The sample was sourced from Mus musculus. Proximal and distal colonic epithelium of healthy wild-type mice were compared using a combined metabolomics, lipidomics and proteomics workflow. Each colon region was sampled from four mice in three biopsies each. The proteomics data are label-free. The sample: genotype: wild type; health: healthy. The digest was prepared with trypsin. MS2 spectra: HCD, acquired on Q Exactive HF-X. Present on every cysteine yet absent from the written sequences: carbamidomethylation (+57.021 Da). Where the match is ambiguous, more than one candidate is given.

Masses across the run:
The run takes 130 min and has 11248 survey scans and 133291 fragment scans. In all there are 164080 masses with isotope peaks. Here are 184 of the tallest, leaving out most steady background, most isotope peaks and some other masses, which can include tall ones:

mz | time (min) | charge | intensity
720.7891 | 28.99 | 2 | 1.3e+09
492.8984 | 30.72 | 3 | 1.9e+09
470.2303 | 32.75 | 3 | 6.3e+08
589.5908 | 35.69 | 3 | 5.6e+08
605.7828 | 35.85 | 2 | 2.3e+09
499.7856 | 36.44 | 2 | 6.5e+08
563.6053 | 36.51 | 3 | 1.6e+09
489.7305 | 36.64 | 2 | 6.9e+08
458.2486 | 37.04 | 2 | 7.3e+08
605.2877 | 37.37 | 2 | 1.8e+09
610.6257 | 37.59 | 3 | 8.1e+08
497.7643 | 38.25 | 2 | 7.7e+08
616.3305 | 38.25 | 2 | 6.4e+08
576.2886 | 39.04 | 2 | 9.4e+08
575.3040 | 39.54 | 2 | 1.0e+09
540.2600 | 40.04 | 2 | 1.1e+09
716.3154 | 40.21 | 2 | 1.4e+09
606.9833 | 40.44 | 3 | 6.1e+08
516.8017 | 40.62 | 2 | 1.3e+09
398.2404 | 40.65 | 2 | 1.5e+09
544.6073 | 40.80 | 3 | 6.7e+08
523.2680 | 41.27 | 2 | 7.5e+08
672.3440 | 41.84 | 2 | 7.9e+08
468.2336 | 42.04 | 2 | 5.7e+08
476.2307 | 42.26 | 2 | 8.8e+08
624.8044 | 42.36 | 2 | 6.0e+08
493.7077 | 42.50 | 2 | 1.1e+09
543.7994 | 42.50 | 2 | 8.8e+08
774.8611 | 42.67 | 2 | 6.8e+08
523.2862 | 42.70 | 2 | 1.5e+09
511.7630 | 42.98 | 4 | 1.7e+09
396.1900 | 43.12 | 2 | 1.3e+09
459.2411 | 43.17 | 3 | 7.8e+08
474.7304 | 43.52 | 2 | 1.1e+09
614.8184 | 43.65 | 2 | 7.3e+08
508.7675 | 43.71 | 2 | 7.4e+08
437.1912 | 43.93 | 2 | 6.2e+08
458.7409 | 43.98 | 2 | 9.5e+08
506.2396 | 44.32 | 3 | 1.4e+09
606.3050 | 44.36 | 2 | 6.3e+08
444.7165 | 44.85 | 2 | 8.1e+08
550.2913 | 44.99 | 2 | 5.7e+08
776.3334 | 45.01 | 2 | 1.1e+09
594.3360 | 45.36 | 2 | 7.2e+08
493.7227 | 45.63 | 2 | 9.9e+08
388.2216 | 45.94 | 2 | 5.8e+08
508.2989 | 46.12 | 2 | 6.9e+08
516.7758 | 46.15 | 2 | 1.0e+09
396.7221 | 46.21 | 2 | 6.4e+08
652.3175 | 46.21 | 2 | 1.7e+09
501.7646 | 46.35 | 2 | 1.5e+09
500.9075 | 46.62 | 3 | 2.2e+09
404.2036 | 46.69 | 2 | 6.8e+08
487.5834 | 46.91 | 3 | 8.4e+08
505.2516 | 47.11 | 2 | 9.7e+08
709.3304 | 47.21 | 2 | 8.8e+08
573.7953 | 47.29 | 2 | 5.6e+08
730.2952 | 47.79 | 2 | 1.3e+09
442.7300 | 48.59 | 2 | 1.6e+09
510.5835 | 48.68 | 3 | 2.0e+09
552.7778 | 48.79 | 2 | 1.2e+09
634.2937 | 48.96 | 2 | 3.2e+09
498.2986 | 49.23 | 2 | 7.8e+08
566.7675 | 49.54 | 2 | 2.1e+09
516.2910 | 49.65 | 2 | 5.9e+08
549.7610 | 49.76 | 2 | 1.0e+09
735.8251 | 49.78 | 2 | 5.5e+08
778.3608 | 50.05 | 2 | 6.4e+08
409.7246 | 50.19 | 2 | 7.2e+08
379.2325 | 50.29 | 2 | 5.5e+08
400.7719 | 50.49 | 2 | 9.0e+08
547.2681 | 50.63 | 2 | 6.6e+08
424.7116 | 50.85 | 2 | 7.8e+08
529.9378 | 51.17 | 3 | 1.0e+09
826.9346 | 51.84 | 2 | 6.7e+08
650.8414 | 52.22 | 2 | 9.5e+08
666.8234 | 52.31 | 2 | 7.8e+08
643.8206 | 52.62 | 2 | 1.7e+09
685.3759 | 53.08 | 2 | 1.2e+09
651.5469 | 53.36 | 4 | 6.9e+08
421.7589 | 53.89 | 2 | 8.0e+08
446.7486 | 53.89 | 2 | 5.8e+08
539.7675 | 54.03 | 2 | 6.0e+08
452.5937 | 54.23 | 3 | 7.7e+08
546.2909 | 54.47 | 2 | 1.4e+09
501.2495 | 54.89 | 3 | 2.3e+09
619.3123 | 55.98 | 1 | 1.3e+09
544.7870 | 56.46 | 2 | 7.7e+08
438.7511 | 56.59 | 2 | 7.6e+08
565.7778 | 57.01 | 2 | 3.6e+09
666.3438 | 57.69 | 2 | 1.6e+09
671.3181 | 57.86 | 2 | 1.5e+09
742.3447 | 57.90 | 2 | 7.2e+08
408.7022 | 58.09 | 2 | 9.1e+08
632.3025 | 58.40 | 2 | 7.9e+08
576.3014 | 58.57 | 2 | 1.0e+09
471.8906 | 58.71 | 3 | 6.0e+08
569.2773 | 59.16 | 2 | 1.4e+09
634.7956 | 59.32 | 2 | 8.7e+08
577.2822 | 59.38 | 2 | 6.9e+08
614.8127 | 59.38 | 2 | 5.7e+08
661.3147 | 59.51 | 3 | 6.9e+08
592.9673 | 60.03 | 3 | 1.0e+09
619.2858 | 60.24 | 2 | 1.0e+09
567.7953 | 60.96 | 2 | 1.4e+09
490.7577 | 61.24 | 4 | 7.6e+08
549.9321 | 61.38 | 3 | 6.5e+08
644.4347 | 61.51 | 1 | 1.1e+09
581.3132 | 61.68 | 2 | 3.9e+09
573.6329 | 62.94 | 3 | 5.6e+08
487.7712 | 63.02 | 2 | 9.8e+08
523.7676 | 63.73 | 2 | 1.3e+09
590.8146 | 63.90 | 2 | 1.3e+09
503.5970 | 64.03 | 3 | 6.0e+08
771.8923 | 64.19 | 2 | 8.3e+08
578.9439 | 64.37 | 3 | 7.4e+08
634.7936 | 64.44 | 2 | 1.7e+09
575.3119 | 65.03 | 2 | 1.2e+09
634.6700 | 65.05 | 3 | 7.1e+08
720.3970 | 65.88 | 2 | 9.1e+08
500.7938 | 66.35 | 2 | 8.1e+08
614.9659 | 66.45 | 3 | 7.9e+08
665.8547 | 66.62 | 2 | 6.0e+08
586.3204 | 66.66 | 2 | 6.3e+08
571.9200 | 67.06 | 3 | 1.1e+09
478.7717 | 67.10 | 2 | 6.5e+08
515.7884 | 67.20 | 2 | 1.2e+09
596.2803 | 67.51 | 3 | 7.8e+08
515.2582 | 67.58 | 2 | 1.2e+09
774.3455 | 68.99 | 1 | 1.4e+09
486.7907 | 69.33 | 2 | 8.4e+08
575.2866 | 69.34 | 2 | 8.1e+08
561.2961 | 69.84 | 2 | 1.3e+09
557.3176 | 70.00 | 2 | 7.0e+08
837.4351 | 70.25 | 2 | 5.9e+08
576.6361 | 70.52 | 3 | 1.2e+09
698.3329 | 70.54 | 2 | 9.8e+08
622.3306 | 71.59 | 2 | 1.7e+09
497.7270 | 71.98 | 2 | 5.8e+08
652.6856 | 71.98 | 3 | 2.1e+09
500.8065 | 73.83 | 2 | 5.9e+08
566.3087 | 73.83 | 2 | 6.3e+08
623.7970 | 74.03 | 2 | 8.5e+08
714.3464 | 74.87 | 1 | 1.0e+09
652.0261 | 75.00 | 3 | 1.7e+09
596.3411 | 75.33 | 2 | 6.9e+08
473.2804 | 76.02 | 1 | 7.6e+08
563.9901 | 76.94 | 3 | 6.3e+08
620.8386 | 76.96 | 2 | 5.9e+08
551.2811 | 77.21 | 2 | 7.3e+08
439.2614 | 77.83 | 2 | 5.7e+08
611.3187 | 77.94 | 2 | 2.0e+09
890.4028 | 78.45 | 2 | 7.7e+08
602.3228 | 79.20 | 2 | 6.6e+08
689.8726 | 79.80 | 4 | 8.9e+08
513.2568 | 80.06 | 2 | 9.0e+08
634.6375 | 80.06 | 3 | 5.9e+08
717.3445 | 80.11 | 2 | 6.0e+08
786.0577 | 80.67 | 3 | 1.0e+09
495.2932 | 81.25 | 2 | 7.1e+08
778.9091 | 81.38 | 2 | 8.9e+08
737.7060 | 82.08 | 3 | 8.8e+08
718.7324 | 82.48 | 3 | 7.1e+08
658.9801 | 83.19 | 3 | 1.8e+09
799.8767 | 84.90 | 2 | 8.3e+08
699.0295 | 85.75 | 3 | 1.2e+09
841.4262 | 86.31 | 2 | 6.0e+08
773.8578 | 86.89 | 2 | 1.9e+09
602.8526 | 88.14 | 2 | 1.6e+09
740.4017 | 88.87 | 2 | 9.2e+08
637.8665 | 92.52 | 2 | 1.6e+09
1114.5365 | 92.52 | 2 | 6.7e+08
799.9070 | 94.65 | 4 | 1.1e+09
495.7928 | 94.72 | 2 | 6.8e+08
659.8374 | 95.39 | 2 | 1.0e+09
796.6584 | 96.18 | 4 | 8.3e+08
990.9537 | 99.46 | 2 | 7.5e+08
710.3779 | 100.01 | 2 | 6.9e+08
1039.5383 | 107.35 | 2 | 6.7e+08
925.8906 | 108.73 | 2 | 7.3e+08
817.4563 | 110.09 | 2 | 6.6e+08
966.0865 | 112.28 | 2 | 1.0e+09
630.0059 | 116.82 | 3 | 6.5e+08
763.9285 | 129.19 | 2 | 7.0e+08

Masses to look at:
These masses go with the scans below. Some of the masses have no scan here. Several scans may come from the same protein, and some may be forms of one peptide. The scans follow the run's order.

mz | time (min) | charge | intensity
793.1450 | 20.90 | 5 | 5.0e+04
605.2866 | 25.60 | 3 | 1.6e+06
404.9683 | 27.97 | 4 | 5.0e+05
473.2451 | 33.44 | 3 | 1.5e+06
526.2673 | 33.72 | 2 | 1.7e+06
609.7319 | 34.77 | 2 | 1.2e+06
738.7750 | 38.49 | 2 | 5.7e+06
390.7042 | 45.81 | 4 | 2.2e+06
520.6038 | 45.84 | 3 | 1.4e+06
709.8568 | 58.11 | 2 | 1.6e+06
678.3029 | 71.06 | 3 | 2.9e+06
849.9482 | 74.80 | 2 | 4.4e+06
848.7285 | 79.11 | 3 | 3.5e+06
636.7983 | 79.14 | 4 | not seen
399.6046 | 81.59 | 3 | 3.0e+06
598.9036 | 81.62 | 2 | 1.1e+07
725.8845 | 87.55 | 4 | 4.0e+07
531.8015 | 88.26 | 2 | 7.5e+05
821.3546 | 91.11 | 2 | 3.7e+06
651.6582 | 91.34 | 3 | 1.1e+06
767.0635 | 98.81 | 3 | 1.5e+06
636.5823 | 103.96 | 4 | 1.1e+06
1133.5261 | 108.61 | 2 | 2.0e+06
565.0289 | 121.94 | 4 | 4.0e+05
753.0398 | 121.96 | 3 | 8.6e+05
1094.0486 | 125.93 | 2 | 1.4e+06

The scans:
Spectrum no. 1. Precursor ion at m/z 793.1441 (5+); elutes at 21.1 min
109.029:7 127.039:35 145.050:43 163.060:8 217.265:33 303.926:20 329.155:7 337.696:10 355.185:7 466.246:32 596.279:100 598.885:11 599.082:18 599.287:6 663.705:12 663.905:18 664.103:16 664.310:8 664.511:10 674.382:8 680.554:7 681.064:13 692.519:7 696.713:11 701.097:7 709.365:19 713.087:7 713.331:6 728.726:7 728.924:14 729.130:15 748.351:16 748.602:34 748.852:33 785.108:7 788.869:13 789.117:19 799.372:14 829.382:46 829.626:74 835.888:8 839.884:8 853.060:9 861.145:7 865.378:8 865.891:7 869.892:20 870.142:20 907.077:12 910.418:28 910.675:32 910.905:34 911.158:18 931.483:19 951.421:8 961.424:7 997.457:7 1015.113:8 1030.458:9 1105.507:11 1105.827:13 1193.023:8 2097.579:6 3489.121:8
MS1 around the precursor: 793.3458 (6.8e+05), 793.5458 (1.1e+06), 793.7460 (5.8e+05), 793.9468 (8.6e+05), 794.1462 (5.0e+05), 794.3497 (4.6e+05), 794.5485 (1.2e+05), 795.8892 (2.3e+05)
Fragment ions: nothing assigned
Assignment: unassigned

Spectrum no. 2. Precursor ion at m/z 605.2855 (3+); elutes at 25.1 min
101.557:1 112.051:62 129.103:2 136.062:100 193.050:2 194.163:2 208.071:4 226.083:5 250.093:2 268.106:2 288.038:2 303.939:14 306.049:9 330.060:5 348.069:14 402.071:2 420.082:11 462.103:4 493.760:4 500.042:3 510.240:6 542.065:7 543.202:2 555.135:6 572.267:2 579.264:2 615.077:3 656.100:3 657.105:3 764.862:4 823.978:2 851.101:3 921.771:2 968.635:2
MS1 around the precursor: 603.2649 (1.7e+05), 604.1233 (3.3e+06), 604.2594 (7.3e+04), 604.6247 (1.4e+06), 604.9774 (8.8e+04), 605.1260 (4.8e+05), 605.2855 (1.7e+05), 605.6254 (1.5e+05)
Fragment ions: nothing assigned
Assignment: not identified

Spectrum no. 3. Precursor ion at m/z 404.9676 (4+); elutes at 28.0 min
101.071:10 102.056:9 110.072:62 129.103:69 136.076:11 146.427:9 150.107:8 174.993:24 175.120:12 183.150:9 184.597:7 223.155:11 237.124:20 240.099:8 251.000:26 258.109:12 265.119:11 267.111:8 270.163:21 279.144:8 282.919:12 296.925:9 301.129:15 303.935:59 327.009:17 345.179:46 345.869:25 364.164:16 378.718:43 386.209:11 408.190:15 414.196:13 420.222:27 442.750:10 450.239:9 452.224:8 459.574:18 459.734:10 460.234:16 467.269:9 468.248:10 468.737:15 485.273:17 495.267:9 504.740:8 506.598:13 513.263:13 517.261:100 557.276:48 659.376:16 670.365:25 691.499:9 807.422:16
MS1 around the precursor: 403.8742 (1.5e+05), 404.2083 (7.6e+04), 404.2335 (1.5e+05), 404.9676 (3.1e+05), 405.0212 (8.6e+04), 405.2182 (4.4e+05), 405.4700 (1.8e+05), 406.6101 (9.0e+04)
Fragment ions:
y1	175.12
y4	420.22
y5	557.28
y5++	279.14
y6	670.37
y7	807.42
y8++	468.74
y9++	517.26
y9+++	345.18
y13+++	506.60
b4	485.27
y8-H2O++	459.73
b4-H2O	467.27
b4-NH3	468.25
int. EQ-H2O	240.10
int. EQ	258.11
int. EH	267.11
int. PEH	364.16
immonium Q	101.07
immonium E	102.06
immonium H	110.07
Assignment: VKEQVPEHLHGSTR
Conf.: near certain, 99%

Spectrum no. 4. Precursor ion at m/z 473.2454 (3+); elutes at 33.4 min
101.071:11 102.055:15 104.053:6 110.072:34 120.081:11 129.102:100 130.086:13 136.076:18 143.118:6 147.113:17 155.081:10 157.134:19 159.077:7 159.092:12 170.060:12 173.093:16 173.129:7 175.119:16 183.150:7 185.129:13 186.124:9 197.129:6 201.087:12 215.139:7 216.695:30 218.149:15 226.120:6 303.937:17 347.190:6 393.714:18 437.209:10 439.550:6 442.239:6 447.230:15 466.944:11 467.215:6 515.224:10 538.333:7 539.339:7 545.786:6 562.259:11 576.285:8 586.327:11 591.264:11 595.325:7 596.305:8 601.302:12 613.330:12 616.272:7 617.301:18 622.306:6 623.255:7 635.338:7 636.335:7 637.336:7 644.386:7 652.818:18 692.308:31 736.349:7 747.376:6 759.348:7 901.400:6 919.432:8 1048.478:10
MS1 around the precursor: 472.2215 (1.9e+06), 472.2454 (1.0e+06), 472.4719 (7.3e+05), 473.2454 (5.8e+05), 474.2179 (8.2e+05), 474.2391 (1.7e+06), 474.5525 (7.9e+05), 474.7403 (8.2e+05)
Fragment ions:
y1	147.11
y2	218.15
y3	347.19
y5	591.26
y6	692.31
y8	919.43
y9	1048.48
y11++	617.30
y12++	652.82
b2	185.13
b6	613.33
y1-H2O	129.10
y1-NH3	130.09
b6-H2O	595.33
b6-NH3	596.31
a2	157.13
immonium E	102.06
Assignment: LAGKENITEDEAK
Conf.: near certain, 99%

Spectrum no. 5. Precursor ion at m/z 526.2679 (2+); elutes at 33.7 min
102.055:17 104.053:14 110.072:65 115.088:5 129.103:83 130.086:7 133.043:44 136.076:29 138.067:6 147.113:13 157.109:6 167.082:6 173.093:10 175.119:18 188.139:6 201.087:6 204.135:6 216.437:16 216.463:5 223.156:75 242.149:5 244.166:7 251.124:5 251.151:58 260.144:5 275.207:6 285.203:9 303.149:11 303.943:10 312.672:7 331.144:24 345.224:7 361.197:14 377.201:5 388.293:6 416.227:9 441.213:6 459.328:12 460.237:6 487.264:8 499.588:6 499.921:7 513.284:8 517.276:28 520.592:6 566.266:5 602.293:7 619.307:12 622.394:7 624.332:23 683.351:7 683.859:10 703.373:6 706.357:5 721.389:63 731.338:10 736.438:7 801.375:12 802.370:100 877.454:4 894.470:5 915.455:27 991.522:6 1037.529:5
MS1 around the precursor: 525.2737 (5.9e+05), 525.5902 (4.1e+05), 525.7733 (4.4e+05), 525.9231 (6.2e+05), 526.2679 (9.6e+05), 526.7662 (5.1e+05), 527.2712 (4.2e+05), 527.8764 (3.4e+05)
Fragment ions:
y1	147.11
y2	204.14
y6	624.33
y6++	312.67
y7	721.39
y7++	361.20
y8++	441.21
b3	331.14
y1-H2O	129.10
y1-NH3	130.09
y7-H2O	703.37
a3	303.15
immonium E	102.06
immonium C(cam)	133.04
Assignment: LGCPPPPEGK
Conf.: near certain, 99%

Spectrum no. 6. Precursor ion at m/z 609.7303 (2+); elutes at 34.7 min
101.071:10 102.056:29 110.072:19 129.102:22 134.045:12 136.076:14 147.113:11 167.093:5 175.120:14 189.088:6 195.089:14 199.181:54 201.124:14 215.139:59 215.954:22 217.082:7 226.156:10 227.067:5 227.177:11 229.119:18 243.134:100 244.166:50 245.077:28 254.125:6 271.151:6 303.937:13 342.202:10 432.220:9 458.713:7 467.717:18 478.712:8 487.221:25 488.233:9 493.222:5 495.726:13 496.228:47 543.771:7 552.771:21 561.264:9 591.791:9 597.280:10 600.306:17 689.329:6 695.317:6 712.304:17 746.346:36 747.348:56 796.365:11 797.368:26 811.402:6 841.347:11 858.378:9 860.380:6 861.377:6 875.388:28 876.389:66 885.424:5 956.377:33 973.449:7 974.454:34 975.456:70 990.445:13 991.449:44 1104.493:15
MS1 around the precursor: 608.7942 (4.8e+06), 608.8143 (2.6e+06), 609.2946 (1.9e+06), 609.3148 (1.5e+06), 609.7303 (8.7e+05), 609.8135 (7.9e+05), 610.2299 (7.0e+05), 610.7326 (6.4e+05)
Fragment ions:
y1	134.05
b2	271.15
b4	597.28
b5	712.30
b6	841.35
b7	956.38
y2-H2O	245.08
b2-NH3	254.13
immonium E	102.06
immonium Y	136.08
Assignment: NRYYDEDED
Conf.: very likely, 90%

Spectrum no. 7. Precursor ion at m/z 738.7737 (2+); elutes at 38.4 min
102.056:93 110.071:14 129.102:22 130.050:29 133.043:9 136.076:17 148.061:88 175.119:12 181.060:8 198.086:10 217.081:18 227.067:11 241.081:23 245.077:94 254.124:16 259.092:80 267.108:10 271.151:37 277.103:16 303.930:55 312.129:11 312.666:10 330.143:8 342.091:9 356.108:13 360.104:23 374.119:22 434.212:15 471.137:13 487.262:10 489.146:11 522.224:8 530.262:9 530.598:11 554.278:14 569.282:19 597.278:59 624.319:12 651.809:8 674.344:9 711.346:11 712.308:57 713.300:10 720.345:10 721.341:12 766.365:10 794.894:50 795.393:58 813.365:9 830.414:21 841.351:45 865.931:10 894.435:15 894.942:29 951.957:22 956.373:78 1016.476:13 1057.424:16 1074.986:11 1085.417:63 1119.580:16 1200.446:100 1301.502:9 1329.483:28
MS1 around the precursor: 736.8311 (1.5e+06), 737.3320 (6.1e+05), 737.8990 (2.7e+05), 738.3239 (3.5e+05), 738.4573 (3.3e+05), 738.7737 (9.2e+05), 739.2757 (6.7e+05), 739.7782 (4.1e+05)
Relative to scan 6, this peptide measures about 258.09 Da heavier. Shared peaks include that scan's b2, b4, b5, b6 and b7.
Fragment ions:
y1	148.06
y2	277.10
b2	271.15
b3	434.21
b4	597.28
b5	712.31
b6	841.35
b7	956.37
b8	1085.42
b9	1200.45
b10	1329.48
y1-H2O	130.05
y2-H2O	259.09
y3-H2O	374.12
b2-NH3	254.12
a4	569.28
a8	1057.42
int. DE-CO	217.08
int. DE-H2O	227.07
int. DE	245.08
int. DED-H2O	342.09
int. DED	360.10
int. DEDE	489.15
immonium E	102.06
immonium Y	136.08
Assignment: NRYYDEDEDEE
Conf.: near certain, 99%

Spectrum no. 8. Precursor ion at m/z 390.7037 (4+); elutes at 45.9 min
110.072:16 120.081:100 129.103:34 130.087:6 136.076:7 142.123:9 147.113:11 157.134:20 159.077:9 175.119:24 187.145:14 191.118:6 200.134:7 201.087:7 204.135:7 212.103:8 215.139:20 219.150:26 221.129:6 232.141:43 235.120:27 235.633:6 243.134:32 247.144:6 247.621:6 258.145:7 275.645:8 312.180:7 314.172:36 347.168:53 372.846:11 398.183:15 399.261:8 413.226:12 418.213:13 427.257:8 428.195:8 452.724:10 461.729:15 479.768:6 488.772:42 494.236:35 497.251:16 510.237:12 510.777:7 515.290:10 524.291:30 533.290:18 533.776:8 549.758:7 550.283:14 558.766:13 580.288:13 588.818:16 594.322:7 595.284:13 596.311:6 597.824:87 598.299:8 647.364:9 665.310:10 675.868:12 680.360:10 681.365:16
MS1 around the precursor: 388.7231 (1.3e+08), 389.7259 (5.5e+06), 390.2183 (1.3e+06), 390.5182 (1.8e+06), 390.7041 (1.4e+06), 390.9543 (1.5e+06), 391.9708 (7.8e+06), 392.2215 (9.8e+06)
Fragment ions:
y1	175.12
y2	312.18
y3	413.23
y4	550.28
y4++	275.65
y5	665.31
y7++	418.21
y8++	461.73
b2	243.13
b3	314.17
b4	427.26
y8-H2O++	452.72
y9-NH3++	510.24
y10-NH3++	558.77
a2	215.14
a4	399.26
int. SGL	258.15
immonium H	110.07
Assignment: LEAIPNSGLDHTHR
Conf.: near certain, 99%

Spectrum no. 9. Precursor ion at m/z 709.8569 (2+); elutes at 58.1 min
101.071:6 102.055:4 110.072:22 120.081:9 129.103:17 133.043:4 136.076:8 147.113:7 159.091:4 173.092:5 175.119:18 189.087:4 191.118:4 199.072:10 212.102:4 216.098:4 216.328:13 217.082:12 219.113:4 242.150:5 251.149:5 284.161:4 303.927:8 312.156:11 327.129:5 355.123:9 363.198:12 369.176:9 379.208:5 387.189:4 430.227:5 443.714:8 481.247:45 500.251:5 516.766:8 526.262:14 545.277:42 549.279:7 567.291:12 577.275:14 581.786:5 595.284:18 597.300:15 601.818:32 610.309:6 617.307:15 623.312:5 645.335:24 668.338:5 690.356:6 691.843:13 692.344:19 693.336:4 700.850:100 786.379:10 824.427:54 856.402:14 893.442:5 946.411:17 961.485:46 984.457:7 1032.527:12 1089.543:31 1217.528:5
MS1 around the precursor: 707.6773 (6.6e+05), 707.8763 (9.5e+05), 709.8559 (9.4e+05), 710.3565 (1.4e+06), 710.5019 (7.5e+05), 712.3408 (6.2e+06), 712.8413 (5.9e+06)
Fragment ions: nothing assigned
Assignment: unidentified

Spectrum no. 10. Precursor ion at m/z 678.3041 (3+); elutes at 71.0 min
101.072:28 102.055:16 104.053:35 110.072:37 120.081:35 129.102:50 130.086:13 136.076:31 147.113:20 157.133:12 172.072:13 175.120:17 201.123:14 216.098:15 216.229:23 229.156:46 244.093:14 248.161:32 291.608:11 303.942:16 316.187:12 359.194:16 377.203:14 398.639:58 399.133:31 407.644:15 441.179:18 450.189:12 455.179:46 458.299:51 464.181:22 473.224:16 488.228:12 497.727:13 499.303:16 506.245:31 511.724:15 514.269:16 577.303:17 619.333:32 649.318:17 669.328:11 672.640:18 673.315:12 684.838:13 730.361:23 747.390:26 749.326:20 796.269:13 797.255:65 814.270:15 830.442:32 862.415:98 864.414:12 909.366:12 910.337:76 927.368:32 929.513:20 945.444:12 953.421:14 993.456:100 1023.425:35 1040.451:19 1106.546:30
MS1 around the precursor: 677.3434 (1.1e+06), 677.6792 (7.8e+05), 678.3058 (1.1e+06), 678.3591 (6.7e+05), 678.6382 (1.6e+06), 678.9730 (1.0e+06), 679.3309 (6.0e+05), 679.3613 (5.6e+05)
Fragment ions:
y1	147.11
y2	248.16
y3	377.20
y4	506.25
y5	619.33
y6	747.39
y7	862.42
y8	993.46
y9	1106.55
b2	216.10
b7	814.27
b7++	407.64
b8	927.37
b8++	464.18
b9	1040.45
y1-H2O	129.10
y1-NH3	130.09
y3-H2O	359.19
y6-NH3	730.36
b7-H2O	796.27
b7-NH3	797.26
b7-H2O++	398.64
b7-NH3++	399.13
b8-H2O	909.37
b8-NH3	910.34
b8-H2O++	455.18
b9-NH3	1023.43
b9-H2O++	511.72
a1	101.07
int. DQ	244.09
int. LEET	473.22
immonium E	102.06
immonium M	104.05
immonium H	110.07
Assignment: QSDCHGEIIMDQLEETK
Conf.: near certain, 99%

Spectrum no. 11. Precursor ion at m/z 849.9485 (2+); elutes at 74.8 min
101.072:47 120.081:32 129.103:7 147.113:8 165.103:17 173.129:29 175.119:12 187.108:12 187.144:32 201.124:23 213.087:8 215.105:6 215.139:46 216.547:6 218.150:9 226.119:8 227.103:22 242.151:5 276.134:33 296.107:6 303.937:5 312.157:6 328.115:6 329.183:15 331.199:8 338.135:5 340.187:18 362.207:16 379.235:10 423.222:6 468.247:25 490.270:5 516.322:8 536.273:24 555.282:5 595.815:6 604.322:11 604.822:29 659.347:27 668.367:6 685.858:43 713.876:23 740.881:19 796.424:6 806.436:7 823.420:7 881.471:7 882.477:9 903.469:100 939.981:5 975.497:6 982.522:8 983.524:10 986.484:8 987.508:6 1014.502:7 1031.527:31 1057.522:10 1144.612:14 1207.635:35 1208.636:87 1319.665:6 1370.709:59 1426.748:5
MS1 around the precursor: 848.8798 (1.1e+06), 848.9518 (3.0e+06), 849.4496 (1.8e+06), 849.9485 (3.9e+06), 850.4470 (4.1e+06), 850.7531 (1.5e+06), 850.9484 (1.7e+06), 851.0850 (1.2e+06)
Fragment ions:
y1	175.12
y6	659.35
y8	903.47
y9	1031.53
y10	1144.61
y12	1370.71
y12++	685.86
y14++	806.44
b2	201.12
b3	329.18
b5	555.28
b6	668.37
b7	796.42
y9-NH3	1014.50
y13-H2O++	740.88
b3-NH3	312.16
a2	173.13
int. PEI	340.19
int. LQPE	468.25
immonium Q	101.07
immonium F	120.08
Assignment: SLQPEIQPFPQTASR
Conf.: near certain, 99%
Likely also present: DVDPDVAYSSIPYEK, charge 2, m/z 849.40; its peaks: y1 147.11, b2 215.11, y4 536.27, y7 823.42, y8 986.48, y9 1057.52

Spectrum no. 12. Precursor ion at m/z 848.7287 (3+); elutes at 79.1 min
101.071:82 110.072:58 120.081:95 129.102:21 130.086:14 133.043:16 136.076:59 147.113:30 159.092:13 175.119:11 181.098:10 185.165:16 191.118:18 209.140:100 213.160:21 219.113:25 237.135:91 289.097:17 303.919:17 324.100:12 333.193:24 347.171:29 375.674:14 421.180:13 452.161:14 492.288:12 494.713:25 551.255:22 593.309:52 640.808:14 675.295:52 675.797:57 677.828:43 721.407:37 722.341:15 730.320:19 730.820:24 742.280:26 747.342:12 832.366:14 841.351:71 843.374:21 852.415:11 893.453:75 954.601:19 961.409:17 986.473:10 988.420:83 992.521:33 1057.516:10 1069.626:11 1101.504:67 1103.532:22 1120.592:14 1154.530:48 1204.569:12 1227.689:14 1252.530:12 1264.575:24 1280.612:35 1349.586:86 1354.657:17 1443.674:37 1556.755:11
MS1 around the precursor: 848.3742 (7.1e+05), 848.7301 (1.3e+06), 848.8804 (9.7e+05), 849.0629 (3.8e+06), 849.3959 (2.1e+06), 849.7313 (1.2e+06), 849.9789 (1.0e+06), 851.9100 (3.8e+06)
Fragment ions:
y1	147.11
y2	333.19
y4	593.31
y5	721.41
y7	893.45
y8	992.52
y10	1280.61
y10++	640.81
y11	1443.67
y11++	722.34
y12	1556.76
y13++	852.42
y18++	1154.53
b2	237.14
b6	742.28
b7	841.35
b7++	421.18
b8	988.42
b8++	494.71
b9	1101.50
b9++	551.26
b10	1264.58
y1-H2O	129.10
y1-NH3	130.09
a2	209.14
int. CQ	289.10
int. YC	324.10
int. YCQ	452.16
immonium Q	101.07
immonium H	110.07
immonium F	120.08
immonium C(cam)	133.04
immonium Y	136.08
immonium W	159.09
Assignment: HVTEDCVFIYCQVGDKPYWK
Conf.: near certain, 99%
Likely also present: FAQPGSFEYEYAMR, charge 2, m/z 848.38; its peaks: y1 175.12, b2 219.11, b3 347.17, y6 832.37, y7 961.41, y10 1252.53, y11 1349.59

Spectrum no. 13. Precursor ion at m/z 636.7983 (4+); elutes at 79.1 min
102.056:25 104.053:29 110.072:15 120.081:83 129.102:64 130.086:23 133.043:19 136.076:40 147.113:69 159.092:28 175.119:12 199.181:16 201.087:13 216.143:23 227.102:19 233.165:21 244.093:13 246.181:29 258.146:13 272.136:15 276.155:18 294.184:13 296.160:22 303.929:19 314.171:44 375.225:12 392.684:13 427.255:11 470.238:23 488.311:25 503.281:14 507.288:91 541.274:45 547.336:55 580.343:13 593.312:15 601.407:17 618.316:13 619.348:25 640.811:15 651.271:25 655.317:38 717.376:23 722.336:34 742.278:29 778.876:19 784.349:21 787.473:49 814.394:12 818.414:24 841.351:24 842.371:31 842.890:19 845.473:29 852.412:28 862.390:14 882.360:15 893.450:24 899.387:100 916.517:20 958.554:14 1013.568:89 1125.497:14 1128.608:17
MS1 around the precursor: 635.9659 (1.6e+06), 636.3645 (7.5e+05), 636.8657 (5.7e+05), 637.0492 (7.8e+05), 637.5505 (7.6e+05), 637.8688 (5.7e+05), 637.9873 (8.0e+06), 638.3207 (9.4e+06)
Same neutral mass as scan 12, in a different charge state and at about the same time. The peaks in common include scan 12's b6, b7, y1, y4, y7, y10++, y11++ and y13++.
Fragment ions:
y1	147.11
y4	593.31
y7	893.45
y10++	640.81
y11++	722.34
y12++	778.88
y13++	852.41
b6	742.28
b7	841.35
y1-H2O	129.10
y1-NH3	130.09
y6-H2O	818.41
immonium E	102.06
immonium H	110.07
immonium F	120.08
immonium C(cam)	133.04
immonium Y	136.08
immonium W	159.09
Assignment: HVTEDCVFIYCQVGDKPYWK
Conf.: very likely, 90%

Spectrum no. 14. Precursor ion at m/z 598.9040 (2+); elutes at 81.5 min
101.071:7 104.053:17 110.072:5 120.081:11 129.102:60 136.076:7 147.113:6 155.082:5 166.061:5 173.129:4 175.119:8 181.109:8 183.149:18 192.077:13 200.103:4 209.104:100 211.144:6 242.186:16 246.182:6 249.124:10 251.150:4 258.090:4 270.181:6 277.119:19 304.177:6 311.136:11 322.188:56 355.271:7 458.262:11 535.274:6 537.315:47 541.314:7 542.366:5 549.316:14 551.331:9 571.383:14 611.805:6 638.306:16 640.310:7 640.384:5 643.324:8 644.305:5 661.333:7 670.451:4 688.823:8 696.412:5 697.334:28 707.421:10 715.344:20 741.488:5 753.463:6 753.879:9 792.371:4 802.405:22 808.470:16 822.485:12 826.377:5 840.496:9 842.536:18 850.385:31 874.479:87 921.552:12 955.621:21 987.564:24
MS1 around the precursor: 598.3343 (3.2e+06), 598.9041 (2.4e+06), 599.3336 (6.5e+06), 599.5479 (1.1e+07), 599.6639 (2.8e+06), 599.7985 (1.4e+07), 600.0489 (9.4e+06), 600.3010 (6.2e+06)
Fragment ions:
y1	147.11
y5	571.38
y6	670.45
y7	741.49
y8	842.54
y9	955.62
y10++	542.37
b2	242.19
b3	355.27
y1-H2O	129.10
Assignment: LKITAVPTLLK
Conf.: very likely, 90%
Likely also present: QAQYLGMPINGPFKPDHYRY, charge 4, m/z 599.55; its peaks: b2 200.10, y4 638.31, b6 661.33, b7 792.37, y6 850.39

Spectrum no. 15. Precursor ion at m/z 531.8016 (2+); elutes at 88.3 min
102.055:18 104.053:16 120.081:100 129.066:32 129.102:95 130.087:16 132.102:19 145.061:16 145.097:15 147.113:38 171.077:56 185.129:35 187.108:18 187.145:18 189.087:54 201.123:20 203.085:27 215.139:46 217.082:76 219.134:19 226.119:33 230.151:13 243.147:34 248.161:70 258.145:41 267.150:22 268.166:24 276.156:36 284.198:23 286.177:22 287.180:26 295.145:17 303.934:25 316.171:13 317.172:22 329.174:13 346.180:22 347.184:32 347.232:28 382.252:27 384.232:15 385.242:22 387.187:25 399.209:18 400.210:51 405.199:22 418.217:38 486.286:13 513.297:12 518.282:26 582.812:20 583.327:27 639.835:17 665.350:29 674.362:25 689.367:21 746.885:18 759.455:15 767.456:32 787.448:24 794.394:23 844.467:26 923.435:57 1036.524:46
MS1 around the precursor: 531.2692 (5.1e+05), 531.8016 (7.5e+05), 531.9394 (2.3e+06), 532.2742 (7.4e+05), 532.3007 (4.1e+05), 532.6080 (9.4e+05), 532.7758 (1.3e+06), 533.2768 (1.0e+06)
Fragment ions:
y1	132.10
y2	219.13
y3	276.16
b6	674.36
b7	787.45
b8	844.47
y2-H2O	201.12
y3-H2O	258.15
b6-NH3++	329.17
a7	759.46
immonium E	102.06
immonium F	120.08
Assignment: IRFGEALGSL
Conf.: likely, 80%
Likely also present: TDVNKIEEFLEEK, charge 3, m/z 531.94; its peaks: y1 147.11, b2 217.08, y3 405.20, y4 518.28, y5 665.35, y6 794.39, y7 923.44, y8 1036.52

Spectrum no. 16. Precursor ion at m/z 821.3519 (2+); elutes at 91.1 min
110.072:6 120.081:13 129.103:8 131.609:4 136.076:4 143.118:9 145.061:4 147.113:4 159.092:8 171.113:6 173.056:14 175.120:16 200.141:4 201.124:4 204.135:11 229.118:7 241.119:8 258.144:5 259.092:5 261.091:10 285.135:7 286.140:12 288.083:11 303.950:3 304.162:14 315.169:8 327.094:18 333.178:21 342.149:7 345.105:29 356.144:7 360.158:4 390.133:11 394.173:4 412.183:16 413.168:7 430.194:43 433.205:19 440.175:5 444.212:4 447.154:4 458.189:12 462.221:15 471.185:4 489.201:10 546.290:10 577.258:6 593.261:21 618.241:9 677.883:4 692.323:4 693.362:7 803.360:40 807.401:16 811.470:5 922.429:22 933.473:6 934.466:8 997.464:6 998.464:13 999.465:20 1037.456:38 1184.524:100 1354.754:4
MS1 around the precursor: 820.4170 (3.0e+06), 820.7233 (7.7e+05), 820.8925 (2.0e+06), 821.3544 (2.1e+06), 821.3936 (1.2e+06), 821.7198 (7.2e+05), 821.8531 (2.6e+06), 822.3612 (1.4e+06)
Fragment ions:
y1	175.12
y2	304.16
y3	433.21
y4	546.29
y5	693.36
y6	807.40
y7	922.43
y8	1037.46
y9	1184.52
b2	173.06
b3	288.08
b4	345.11
b5	458.19
b4-H2O	327.09
b5-H2O	440.18
a2	145.06
a5	430.19
int. GI-CO	143.12
int. GI	171.11
int. EE	259.09
int. DGI	286.14
immonium F	120.08
Assignment: GDDGIFDDNFIEER
Conf.: very likely, 90%

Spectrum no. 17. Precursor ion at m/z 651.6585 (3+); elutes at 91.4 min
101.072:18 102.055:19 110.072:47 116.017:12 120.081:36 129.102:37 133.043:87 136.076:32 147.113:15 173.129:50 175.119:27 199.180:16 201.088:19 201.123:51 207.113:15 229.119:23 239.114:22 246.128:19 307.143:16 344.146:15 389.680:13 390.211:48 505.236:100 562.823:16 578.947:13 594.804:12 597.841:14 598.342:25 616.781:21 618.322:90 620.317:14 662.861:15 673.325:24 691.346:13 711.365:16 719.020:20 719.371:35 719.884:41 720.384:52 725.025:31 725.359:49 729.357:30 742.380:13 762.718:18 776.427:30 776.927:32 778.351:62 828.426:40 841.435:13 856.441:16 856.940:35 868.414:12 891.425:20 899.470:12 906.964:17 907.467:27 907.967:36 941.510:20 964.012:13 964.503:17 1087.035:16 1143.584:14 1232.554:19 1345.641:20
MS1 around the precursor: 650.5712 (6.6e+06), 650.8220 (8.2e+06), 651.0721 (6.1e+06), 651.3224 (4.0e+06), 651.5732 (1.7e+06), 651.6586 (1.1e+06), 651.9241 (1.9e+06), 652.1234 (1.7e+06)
Fragment ions:
y1	147.11
y2	307.14
y6	691.35
y8	891.43
b2	201.12
y1-H2O	129.10
y15-NH3++	868.41
a2	173.13
immonium Q	101.07
immonium E	102.06
immonium C(cam)	133.04
immonium Y	136.08
Assignment: SLQEAEKLYAEAEALCK
Conf.: very likely, 90%

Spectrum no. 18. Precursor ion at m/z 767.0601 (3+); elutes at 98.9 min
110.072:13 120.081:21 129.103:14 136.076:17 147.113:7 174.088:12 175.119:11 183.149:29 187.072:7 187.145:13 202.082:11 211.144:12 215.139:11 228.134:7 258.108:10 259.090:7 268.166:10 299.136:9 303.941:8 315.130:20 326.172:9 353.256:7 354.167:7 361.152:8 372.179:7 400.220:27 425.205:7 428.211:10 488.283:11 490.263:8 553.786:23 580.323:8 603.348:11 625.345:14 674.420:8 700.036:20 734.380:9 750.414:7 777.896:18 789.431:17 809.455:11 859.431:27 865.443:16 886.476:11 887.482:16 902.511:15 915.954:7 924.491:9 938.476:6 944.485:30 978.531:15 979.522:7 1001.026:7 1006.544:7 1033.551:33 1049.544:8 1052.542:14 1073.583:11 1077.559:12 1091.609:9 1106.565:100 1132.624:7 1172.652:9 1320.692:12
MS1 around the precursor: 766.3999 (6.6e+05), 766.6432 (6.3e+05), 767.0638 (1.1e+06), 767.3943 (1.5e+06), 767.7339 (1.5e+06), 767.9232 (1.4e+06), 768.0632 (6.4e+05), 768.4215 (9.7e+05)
Fragment ions: nothing assigned
Assignment: none found

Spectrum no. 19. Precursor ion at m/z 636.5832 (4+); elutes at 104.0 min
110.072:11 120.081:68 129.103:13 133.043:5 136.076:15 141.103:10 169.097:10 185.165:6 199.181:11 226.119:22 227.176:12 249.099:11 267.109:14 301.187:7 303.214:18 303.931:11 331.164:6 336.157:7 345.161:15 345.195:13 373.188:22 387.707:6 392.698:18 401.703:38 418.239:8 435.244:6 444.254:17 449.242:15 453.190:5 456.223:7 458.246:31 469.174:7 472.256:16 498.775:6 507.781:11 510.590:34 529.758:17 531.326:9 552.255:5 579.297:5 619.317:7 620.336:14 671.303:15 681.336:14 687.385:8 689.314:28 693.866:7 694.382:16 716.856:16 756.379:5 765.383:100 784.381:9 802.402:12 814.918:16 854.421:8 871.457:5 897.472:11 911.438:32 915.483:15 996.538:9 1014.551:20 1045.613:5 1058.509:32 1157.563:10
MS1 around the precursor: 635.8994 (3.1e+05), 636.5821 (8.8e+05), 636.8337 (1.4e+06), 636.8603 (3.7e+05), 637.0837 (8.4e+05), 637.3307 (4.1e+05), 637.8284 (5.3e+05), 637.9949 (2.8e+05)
Fragment ions:
y2	303.21
y3	418.24
y4	531.33
y5	694.38
y6	854.42
y7	911.44
y7++	456.22
y8	1058.51
y8++	529.76
y9	1157.56
y9++	579.30
y11++	681.34
y12++	716.86
y13++	765.38
y13+++	510.59
y14++	814.92
y15++	871.46
y17++	996.54
b2	267.11
b3	453.19
b4	552.26
b5	689.31
b5++	345.16
b6	802.40
b6++	401.70
b7	915.48
b7++	458.25
b8	1014.55
b8++	507.78
b11++	620.34
b12++	693.87
y1-H2O	129.10
y13-H2O++	756.38
b2-H2O	249.10
b5-H2O	671.30
b5-H2O++	336.16
b6-H2O	784.38
b6-H2O++	392.70
b7-H2O	897.47
b7-H2O++	449.24
b8-H2O++	498.78
int. PA-CO	141.10
int. PA	169.10
int. IL-CO	199.18
int. PAG	226.12
int. IL	227.18
int. PAGF	373.19
int. PAGFV	472.26
immonium H	110.07
immonium F	120.08
immonium C(cam)	133.04
immonium Y	136.08
Assignment: EHWVHILVPAGFVFGCYLDRK
Conf.: near certain, 99%

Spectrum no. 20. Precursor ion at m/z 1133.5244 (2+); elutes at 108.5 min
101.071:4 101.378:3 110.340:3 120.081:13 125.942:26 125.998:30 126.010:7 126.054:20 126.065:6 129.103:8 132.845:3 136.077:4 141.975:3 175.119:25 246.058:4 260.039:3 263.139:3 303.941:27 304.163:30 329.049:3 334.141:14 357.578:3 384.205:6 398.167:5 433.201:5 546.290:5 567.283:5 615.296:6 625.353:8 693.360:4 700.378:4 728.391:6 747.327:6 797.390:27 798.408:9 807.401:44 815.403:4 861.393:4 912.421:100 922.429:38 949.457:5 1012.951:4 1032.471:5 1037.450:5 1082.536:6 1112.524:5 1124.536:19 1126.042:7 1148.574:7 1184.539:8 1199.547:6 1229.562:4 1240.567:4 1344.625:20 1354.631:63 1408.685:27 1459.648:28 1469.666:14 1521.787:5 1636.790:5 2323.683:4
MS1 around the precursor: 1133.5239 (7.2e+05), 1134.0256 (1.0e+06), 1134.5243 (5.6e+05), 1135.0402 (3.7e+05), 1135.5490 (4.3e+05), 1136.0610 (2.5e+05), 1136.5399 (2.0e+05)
Against scan 16, the neutral mass is about 624.34 Da heavier. Recurring here: that scan's y2, y3, y4, y5, y6, y7, y8 and y9. Moved by the same mass: that scan's b2 to 797.39 (b7 here), b3 to 912.42 (b8 here), b5 to 1082.54 (b10 here).
Fragment ions:
y1	175.12
y2	304.16
y3	433.20
y4	546.29
y5	693.36
y6	807.40
y7	922.43
y8	1037.45
y9	1184.54
y11	1354.63
y12	1469.67
b5	625.35
b7	797.39
b8	912.42
b10	1082.54
b11++	615.30
b12	1344.63
b13	1459.65
y17-NH3++	1012.95
precursor-H2O++	1124.54
immonium Q	101.07
immonium F	120.08
Assignment: (pyro)-QLPFRGDDGIFDDNFIEER
Conf.: near certain, 99%

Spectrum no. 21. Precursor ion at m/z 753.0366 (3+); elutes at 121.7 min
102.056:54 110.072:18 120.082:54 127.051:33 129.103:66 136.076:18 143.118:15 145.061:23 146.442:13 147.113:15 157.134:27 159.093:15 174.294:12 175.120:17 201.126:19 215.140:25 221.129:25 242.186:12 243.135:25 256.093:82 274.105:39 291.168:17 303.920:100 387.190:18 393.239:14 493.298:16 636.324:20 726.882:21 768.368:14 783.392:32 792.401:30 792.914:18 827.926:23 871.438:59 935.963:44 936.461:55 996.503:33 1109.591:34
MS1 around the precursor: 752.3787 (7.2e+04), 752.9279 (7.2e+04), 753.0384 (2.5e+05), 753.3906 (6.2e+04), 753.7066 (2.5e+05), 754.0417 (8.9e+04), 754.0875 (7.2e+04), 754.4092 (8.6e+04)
Fragment ions:
y1	147.11
y3	291.17
y6	636.32
y7	783.39
y9	996.50
y10	1109.59
y13++	726.88
y14++	792.40
y15++	827.93
y16++	871.44
y17++	935.96
b2	145.06
b3	274.11
b4	387.19
y1-H2O	129.10
b2-H2O	127.05
b3-H2O	256.09
int. TL	215.14
int. EL	243.14
immonium E	102.06
immonium H	110.07
immonium F	120.08
y17++ isotope	936.46
Assignment: GSELESAMETLINVFHAHSGK
Conf.: near certain, 99%

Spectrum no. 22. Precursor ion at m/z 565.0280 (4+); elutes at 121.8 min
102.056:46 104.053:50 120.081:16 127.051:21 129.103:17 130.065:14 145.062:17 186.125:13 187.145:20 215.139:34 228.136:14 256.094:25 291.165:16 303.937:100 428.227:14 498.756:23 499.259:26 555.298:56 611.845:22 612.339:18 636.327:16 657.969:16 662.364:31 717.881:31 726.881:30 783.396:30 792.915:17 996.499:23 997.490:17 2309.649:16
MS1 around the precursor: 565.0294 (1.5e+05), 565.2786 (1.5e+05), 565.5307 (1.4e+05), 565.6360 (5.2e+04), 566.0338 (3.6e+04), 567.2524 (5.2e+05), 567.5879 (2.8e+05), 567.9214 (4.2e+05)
Same neutral mass as scan 21, in a different charge state and at about the same time. Shared peaks include scan 21's b2, y3, y6, y7, y9 and y13++.
Fragment ions:
y3	291.17
y4	428.23
y5	499.26
y6	636.33
y7	783.40
y9	996.50
y9++	498.76
y10++	555.30
y11++	611.85
y12++	662.36
y13++	726.88
b2	145.06
y1-H2O	129.10
y2-H2O	186.13
y13-H2O++	717.88
b2-H2O	127.05
b3-H2O	256.09
int. TL-CO	187.15
int. TL	215.14
int. IN	228.14
immonium E	102.06
immonium M	104.05
immonium F	120.08
Assignment: GSELESAMETLINVFHAHSGK
Conf.: near certain, 99%

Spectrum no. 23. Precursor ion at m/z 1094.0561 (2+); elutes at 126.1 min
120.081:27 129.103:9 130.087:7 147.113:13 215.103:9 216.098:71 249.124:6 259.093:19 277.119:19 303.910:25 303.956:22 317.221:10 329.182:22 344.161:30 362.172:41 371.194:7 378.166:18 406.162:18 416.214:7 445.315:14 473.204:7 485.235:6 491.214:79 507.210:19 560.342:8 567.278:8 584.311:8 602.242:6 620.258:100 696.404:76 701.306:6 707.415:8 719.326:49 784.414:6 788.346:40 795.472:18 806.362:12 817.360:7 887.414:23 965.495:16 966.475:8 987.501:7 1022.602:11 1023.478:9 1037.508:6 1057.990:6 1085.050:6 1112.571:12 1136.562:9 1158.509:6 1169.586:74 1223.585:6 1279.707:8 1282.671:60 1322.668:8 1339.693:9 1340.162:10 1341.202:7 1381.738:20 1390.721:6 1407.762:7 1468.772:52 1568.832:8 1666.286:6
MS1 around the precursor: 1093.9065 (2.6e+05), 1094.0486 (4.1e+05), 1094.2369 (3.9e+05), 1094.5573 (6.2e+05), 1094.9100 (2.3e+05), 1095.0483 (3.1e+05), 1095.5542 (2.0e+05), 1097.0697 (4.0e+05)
Fragment ions:
y1	147.11
y3	317.22
y4	445.32
y5	560.34
y6	707.42
y8	965.50
y9	1112.57
y10	1169.59
y11	1282.67
y12	1381.74
y13	1468.77
b2	215.10
b3	362.17
b4	491.21
b5	620.26
b6	719.33
b7	806.36
y1-H2O	129.10
y1-NH3	130.09
b3-H2O	344.16
b4-H2O	473.20
b5-H2O	602.24
b7-H2O	788.35
b8-H2O	887.41
precursor-H2O++	1085.05
int. TF	249.12
int. EE	259.09
int. FE	277.12
int. TFE	378.17
int. FEE	406.16
int. TFEE	507.21
immonium F	120.08
Assignment: (ac)-ATFEEVSVLGFEEFDKAVK
Conf.: very likely, 90%
Likely also present: TNLSSVSDCVQQVVELLQEQNIVPHTTIK, charge 3, m/z 1093.90; its peaks: b2 216.10, b3 329.18, b4 416.21, y6 696.40, y7 795.47, y9 1022.60, y11 1279.71, y12 1407.76

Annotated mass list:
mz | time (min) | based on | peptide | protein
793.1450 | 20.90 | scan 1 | not assigned | -
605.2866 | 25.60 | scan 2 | not assigned | -
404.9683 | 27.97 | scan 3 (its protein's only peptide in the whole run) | VKEQVPEHLHGSTR | Entpd3 (rests on one peptide)
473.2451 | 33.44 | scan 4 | LAGKENITEDEAK | Brox
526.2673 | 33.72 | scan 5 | LGCPPPPEGK | Hrg
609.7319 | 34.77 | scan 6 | NRYYDEDED | Lima1
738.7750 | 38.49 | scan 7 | NRYYDEDEDEE | Lima1
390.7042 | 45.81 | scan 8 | LEAIPNSGLDHTHR | Slc44a1
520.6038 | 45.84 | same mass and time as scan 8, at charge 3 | LEAIPNSGLDHTHR | Slc44a1
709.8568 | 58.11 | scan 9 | not assigned | -
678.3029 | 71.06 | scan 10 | QSDCHGEIIMDQLEETK | Cd59a
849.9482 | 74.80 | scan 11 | SLQPEIQPFPQTASR | Hrg
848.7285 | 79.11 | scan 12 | HVTEDCVFIYCQVGDKPYWK | Txndc17
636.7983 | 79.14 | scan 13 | HVTEDCVFIYCQVGDKPYWK | Txndc17
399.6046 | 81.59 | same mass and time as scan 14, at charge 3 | LKITAVPTLLK | Txndc17
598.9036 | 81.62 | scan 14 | LKITAVPTLLK | Txndc17
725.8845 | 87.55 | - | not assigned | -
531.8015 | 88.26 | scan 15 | IRFGEALGSL (uncertain) | Pisd, if the peptide is right
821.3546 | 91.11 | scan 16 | GDDGIFDDNFIEER | Snx3
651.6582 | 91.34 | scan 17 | SLQEAEKLYAEAEALCK | Brox
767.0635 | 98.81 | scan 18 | not assigned | -
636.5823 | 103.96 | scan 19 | EHWVHILVPAGFVFGCYLDRK | Ndufb1
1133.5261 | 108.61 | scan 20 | (pyro)-QLPFRGDDGIFDDNFIEER | a variant or close relative of Snx3
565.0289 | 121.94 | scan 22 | GSELESAMETLINVFHAHSGK | a variant or close relative of S100a1
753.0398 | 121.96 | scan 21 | GSELESAMETLINVFHAHSGK | a variant or close relative of S100a1
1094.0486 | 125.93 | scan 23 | (ac)-ATFEEVSVLGFEEFDKAVK | Txndc17

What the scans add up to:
- Scans 4 and 17: 2 peptides of BRO1 domain-containing protein BROX (Brox, Q8K2Q7). These scans cover residues 129-141 and 273-289 of its 411 residues.
- Scans 5 and 11: 2 peptides of Histidine-rich glycoprotein (Hrg, Q9ESB3). These scans cover residues 286-295 and 488-502 of its 525 residues.
- Scans 6 and 7: 2 peptides of LIM domain and actin-binding protein 1 (Lima1, Q9ERG0). These scans cover residues 743-753 of its 753 residues.
- Scans 12, 13, 14 and 23: 3 peptides of Thioredoxin domain-containing protein 17 (Txndc17, Q9CQM5). These scans cover residues 2-20, 59-78 and 88-98 of its 123 residues.
- Scans 16 and 20: 2 peptides of Sorting nexin-3 (Snx3, O70492) or of its close relatives.